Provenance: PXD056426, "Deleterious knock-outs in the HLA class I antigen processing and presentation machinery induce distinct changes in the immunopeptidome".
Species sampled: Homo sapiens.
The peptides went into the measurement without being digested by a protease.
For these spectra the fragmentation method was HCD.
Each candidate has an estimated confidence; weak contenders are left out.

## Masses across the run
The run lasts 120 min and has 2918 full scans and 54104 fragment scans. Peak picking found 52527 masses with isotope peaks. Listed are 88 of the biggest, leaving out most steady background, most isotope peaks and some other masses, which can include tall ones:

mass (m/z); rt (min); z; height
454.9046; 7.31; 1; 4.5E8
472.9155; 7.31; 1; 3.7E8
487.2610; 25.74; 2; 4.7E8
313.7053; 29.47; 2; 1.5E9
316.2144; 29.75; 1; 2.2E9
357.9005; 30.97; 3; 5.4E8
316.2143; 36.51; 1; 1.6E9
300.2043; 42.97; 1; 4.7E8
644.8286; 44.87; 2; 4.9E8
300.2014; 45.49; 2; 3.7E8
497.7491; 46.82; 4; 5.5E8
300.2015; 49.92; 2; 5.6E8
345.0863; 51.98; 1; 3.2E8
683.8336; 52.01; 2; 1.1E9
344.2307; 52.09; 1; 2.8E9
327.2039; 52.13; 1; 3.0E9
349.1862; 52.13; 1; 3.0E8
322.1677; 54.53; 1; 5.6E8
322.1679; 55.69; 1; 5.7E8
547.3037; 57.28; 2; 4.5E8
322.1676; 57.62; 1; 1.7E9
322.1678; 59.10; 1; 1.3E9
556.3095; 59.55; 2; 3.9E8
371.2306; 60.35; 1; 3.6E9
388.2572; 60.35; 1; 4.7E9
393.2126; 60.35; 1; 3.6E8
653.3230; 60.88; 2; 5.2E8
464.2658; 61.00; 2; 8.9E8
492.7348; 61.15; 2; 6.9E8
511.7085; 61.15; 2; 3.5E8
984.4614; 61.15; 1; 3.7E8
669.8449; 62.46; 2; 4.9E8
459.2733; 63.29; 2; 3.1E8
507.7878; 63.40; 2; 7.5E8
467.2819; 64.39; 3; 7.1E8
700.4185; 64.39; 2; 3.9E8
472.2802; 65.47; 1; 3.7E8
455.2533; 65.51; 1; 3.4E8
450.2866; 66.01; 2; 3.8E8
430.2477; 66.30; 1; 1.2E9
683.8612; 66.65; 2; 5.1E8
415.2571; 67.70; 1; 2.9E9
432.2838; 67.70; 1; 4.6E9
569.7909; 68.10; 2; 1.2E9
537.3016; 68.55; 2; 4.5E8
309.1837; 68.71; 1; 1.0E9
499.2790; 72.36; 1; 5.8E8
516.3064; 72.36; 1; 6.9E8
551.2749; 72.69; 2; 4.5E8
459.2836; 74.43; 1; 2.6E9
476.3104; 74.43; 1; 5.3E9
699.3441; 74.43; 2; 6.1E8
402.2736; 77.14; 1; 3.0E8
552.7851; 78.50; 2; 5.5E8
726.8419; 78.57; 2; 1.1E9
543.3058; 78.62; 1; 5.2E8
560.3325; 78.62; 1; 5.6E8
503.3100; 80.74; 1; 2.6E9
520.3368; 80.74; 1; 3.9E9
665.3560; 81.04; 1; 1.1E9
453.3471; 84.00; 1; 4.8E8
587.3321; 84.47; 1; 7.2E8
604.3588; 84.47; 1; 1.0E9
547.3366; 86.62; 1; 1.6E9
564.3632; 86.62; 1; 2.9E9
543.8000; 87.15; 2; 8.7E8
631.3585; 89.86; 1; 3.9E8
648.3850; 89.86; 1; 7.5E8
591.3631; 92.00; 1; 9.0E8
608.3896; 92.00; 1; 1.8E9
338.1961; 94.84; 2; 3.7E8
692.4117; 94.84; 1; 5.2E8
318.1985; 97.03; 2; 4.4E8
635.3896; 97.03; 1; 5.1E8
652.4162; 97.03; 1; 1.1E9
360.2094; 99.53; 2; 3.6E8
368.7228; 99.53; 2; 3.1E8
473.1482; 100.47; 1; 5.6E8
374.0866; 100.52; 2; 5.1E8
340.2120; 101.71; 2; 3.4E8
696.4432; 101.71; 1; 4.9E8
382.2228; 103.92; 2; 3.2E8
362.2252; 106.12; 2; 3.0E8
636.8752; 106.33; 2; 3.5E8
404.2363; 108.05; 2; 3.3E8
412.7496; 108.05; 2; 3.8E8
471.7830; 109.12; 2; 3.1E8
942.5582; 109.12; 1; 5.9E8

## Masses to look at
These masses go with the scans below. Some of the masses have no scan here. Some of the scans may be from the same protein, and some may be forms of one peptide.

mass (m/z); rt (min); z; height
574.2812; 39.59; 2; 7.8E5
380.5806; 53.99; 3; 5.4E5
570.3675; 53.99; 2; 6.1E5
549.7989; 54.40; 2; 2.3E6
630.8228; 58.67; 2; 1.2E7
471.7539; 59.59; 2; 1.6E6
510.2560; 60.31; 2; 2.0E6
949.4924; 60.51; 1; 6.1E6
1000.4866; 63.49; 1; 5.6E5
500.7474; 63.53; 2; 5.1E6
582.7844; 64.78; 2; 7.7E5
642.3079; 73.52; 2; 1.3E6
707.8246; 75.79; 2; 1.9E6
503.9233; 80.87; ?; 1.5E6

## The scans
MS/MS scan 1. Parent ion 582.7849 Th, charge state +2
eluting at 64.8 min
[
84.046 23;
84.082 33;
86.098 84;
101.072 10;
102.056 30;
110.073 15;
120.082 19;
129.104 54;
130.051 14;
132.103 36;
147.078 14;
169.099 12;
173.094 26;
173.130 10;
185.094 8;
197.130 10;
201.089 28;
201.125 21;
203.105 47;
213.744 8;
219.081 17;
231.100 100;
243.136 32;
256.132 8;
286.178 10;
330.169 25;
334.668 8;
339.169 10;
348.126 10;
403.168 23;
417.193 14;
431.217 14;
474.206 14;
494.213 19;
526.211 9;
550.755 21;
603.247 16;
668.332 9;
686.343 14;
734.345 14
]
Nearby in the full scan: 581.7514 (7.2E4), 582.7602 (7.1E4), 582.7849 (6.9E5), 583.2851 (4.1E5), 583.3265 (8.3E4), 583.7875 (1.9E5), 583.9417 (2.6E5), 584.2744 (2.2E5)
Leading candidate: TEVTPSAM(+15.99)AEL, probability 99%
Annotated peaks:
132.103 y1
734.345 y7
231.100 b2
330.169 b3
431.217 b4
686.343 b7
243.136 y2-H2O
668.332 b7-H2O
203.105 a2
173.094 internal AE-CO
173.130 internal VT-CO
185.094 internal PS
201.089 internal AE
201.125 internal VT
219.081 internal AM(+15.99)
256.132 internal PSA
348.126 internal M(+15.99)AE
403.168 internal PSAM(+15.99)
474.206 internal PSAM(+15.99)A
603.247 internal PSAM(+15.99)AE
84.046 imm. E-H2O
86.098 imm. L/I
102.056 imm. E

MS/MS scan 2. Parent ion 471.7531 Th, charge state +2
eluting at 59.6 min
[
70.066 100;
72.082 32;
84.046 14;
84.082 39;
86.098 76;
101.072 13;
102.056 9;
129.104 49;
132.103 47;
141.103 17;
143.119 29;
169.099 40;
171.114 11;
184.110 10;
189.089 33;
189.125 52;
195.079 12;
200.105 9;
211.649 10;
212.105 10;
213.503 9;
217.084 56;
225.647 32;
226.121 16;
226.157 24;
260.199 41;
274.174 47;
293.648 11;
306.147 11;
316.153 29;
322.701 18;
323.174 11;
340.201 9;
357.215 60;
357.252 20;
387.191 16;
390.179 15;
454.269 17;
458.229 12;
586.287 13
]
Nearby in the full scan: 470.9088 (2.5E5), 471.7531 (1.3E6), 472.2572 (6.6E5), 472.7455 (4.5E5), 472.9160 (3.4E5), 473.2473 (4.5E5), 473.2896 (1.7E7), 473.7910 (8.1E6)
Leading candidate: SEVAAQPAGL, probability 99%
Annotated peaks:
132.103 y1
189.125 y2
357.215 y4
217.084 b2
316.153 b3
387.191 b4
458.229 b5
586.287 b6
171.114 y2-H2O
189.089 a2
141.103 internal PA-CO
169.099 internal PA
200.105 internal AQ
226.121 internal QP
70.066 imm. P
72.082 imm. V
84.046 imm. E-H2O
86.098 imm. L/I
101.072 imm. Q
102.056 imm. E

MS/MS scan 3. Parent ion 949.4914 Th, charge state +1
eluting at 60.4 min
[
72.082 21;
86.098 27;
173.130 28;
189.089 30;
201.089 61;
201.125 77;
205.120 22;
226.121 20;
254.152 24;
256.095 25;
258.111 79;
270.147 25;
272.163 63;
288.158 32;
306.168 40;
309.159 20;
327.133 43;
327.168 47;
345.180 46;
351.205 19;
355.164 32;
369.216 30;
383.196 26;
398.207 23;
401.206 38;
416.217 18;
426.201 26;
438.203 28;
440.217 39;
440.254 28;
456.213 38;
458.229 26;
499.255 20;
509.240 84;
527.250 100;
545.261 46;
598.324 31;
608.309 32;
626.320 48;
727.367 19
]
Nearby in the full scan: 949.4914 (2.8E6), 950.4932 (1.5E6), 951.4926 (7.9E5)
Leading candidate: SLAEGSVTSV, probability 99%
Annotated peaks:
205.120 y2
306.168 y3
201.125 b2
272.163 b3
401.206 b4
458.229 b5
545.261 b6
288.158 y3-H2O
440.217 b5-H2O
527.250 b6-H2O
626.320 b7-H2O
727.367 b8-H2O
173.130 a2
189.089 internal TS
201.089 internal AE
258.111 internal AEG
345.180 internal GSVT
72.082 imm. V
86.098 imm. L/I

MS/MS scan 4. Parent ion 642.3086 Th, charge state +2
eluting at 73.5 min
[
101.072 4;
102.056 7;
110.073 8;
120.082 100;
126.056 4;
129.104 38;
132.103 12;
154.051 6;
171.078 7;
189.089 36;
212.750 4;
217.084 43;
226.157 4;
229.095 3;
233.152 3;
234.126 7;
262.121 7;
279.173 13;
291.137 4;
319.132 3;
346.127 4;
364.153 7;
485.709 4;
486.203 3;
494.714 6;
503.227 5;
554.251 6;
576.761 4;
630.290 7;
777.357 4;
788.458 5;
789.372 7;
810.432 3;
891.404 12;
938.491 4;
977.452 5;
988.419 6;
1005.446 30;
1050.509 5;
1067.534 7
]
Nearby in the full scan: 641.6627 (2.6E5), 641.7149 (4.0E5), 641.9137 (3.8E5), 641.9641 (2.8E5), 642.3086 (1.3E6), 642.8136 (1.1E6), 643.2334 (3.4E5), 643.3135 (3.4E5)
Leading candidate: SEEQRFNNFL, probability 99%
Annotated peaks:
132.103 y1
279.173 y2
810.432 y6
938.491 y7
1067.534 y8
217.084 b2
346.127 b3
630.290 b5
777.357 b6
891.404 b7
1005.446 b8
503.227 b8²⁺
576.761 b9²⁺
1050.509 y8-NH3
988.419 b8-NH3
494.714 b8-NH3²⁺
189.089 a2
977.452 a8
229.095 internal NN
234.126 internal FN-CO
262.121 internal FN
101.072 imm. Q
102.056 imm. E
120.082 imm. F

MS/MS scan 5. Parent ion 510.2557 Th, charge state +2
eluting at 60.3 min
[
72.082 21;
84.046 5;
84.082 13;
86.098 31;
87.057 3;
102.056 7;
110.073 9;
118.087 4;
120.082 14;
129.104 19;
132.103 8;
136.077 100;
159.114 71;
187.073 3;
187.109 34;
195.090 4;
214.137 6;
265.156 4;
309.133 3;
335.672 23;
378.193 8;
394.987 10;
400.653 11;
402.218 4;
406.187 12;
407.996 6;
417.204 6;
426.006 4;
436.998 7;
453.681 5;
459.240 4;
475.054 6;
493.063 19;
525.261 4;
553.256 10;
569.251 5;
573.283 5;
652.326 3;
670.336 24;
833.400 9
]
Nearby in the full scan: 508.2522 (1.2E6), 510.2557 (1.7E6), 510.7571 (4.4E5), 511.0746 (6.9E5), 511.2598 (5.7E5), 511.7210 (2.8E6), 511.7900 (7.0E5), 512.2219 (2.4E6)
Leading candidate: SVYPNGHFV, probability 99%
Annotated peaks:
118.087 y1
265.156 y2
402.218 y3
459.240 y4
573.283 y5
670.336 y6
335.672 y6²⁺
833.400 y7
417.204 y7²⁺
187.109 b2
159.114 a2
195.090 internal GH
309.133 internal NGH
406.187 internal PNGH
553.256 internal PNGHF
72.082 imm. V
87.057 imm. N
110.073 imm. H
120.082 imm. F
136.077 imm. Y

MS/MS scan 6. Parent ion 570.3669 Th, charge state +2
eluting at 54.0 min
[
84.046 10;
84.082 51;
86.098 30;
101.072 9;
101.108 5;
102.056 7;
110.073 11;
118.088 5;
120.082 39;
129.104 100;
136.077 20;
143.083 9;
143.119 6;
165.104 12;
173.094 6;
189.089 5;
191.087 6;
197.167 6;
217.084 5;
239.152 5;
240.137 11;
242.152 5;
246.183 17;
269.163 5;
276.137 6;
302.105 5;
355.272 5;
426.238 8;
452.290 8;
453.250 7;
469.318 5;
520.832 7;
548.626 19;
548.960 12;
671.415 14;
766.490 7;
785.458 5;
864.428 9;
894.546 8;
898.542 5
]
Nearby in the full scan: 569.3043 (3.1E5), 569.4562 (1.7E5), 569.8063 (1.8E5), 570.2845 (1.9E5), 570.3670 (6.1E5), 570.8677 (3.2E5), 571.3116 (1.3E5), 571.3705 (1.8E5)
Leading candidate: KLLNPSLQKV, probability 99%
Annotated peaks:
118.088 y1
246.183 y2
671.415 y6
785.458 y7
898.542 y8
355.272 b3
469.318 b4
766.490 b7
894.546 b8
452.290 b4-NH3
101.108 a1
426.238 internal PSLQ
84.046 imm. Q-NH3
84.082 imm. K-NH3
86.098 imm. L/I
101.072 imm. Q

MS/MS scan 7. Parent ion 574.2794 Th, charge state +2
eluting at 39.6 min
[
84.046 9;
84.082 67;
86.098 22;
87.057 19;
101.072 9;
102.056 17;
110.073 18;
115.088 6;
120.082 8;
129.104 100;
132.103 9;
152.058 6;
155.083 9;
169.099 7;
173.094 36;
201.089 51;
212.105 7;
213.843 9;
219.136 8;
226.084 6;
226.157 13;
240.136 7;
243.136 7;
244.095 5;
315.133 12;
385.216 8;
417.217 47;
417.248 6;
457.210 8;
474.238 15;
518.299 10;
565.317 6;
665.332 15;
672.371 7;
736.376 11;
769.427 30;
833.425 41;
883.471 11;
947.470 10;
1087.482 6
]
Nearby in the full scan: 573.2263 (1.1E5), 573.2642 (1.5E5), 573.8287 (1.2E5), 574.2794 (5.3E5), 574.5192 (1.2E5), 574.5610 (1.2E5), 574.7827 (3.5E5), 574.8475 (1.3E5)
Leading candidate: AENPAM(+15.99)TREL, probability 99%
Annotated peaks:
132.103 y1
417.248 y3
518.299 y4
665.332 y5
736.376 y6
833.425 y7
417.217 y7²⁺
947.470 y8
474.238 y8²⁺
201.089 b2
315.133 b3
243.136 y2-H2O
672.371 y6-CH4SO
769.427 y7-CH4SO
385.216 y7-CH4SO²⁺
883.471 y8-CH4SO
173.094 a2
169.099 internal PA
212.105 internal NP
226.084 internal EN-H2O
244.095 internal EN
84.046 imm. E-H2O
86.098 imm. L/I
87.057 imm. N
102.056 imm. E

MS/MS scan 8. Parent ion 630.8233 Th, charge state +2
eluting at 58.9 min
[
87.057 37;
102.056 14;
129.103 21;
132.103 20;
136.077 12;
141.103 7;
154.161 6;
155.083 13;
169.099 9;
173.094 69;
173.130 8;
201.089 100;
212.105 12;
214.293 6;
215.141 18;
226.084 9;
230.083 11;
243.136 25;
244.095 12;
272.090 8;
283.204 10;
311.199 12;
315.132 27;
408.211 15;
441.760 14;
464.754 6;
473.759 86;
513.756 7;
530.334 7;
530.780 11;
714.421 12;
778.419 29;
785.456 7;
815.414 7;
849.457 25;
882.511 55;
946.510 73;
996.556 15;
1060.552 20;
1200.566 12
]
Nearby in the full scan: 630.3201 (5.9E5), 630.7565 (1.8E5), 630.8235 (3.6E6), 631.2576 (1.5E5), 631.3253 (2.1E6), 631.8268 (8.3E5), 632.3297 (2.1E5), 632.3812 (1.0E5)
Relative to scan 7, this peptide measures about 113.09 Da heavier. Recurring here: that scan's b2, b3 and y1. Moved by the same mass, divided by the ion's charge: that scan's y3 to 530.334 (y4 here), y5 to 778.419 (y6 here), y6 to 849.457 (y7 here), y7 to 946.510 (y8 here), y7²⁺ to 473.759 (y8²⁺ here).
Leading candidate: AENPAM(+15.99)TRELL, probability 99%
Annotated peaks:
132.103 y1
530.334 y4
778.419 y6
849.457 y7
946.510 y8
473.759 y8²⁺
1060.552 y9
530.780 y9²⁺
201.089 b2
315.132 b3
714.421 y6-CH4SO
785.456 y7-CH4SO
882.511 y8-CH4SO
441.760 y8-CH4SO²⁺
464.754 y8-H2O²⁺
996.556 y9-CH4SO
173.094 a2
141.103 internal PA-CO
169.099 internal PA
212.105 internal NP
215.141 internal EL-CO
226.084 internal EN-H2O
243.136 internal EL
244.095 internal EN
87.057 imm. N
102.056 imm. E

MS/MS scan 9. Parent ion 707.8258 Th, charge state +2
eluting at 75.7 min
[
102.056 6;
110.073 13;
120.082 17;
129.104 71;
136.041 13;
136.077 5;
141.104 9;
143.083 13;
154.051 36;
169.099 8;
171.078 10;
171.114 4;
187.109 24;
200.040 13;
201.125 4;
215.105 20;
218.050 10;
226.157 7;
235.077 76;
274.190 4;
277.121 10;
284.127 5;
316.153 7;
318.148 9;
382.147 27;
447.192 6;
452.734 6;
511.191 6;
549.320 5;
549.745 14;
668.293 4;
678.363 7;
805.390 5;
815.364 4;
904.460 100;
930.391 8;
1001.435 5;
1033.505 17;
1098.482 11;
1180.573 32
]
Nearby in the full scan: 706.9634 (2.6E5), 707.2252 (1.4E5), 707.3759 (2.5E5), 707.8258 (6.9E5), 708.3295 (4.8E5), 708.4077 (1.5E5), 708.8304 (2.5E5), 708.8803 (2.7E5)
Leading candidate: SM(+15.99)FEPEEQFRV, probability 99%
Annotated peaks:
274.190 y2
549.320 y4
678.363 y5
904.460 y7
452.734 y7²⁺
1033.505 y8
1180.573 y9
235.077 b2
382.147 b3
511.191 b4
171.078 b2-CH4SO
318.148 b3-CH4SO
447.192 b4-CH4SO
930.391 b8-CH4SO
277.121 internal FE
102.056 imm. E
120.082 imm. F

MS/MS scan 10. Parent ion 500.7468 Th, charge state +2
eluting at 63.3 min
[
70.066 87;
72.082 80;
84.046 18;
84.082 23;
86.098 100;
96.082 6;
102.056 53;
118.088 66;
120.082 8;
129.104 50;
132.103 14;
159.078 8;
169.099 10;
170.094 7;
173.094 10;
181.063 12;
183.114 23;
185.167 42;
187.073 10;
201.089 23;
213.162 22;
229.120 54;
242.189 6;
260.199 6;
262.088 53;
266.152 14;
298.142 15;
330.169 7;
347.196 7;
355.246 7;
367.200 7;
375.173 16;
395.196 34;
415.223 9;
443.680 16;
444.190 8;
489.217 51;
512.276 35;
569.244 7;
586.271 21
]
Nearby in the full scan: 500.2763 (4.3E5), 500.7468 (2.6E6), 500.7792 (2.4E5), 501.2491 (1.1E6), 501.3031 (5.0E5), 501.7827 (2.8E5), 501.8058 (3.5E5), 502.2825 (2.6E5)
Leading candidate: NM(+15.99)LNPPAEV, probability 99%
Annotated peaks:
118.088 y1
415.223 y4
512.276 y5
262.088 b2
375.173 b3
489.217 b4
586.271 b5
229.120 y2-H2O
569.244 b5-NH3
169.099 internal PA
173.094 internal AE-CO
201.089 internal AE
266.152 internal PPA
298.142 internal PAE
395.196 internal PPAE
70.066 imm. P
72.082 imm. V
84.046 imm. E-H2O
86.098 imm. L/I
102.056 imm. E

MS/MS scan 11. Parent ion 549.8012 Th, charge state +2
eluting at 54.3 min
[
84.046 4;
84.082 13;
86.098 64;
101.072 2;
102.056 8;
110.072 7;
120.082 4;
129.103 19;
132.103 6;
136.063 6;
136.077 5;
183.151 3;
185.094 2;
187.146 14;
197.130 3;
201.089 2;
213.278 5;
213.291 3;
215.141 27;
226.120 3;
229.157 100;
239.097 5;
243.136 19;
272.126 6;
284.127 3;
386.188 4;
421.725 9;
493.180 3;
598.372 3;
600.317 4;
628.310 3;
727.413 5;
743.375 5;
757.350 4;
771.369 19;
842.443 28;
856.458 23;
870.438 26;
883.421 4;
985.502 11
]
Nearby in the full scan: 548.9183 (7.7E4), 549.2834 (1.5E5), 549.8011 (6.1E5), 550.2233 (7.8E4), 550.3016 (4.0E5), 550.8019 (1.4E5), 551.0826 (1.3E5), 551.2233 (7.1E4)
Leading candidate: IEEERNVPL, probability 99%
Annotated peaks:
132.103 y1
229.157 y2
598.372 y5
727.413 y6
856.458 y7
985.502 y8
243.136 b2
771.369 b6
386.188 b6²⁺
870.438 b7
215.141 a2
743.375 a6
842.443 a7
197.130 internal VP
84.046 imm. E-H2O
86.098 imm. L/I
102.056 imm. E

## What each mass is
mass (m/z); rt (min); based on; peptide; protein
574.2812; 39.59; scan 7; AENPAM(+15.99)TREL; ARMCX3
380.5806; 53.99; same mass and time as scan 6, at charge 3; KLLNPSLQKV; XPO5
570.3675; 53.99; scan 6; KLLNPSLQKV; XPO5
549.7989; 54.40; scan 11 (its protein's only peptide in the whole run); IEEERNVPL; CCNG1 (rests on one peptide)
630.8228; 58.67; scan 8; AENPAM(+15.99)TRELL; ARMCX3
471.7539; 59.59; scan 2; SEVAAQPAGL; KDM1A
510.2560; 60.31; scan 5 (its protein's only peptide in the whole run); SVYPNGHFV; DIS3L (rests on one peptide)
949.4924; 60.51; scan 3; SLAEGSVTSV; XRCC5
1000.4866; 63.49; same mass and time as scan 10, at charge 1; NM(+15.99)LNPPAEV; XRCC5
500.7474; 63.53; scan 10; NM(+15.99)LNPPAEV; XRCC5
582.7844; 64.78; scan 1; TEVTPSAM(+15.99)AEL; XPO5
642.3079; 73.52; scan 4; SEEQRFNNFL; XRCC5
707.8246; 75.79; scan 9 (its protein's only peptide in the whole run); SM(+15.99)FEPEEQFRV; FRAS1 (rests on one peptide)
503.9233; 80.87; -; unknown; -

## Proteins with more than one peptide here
- Scans 1 and 6: 2 peptides of Exportin-5 (XPO5, Q9HAV4). These scans cover residues 1001-1011 and 1132-1141 of its 1204 residues.
- Scans 3, 4 and 10: 3 peptides of X-ray repair cross-complementing protein 5 (XRCC5, P13010). These scans cover residues 514-522, 580-589 and 650-659 of its 732 residues.
- Scans 7 and 8: 2 peptides of Armadillo repeat-containing X-linked protein 3 (ARMCX3, Q9UH62). These scans cover residues 271-281 of its 379 residues.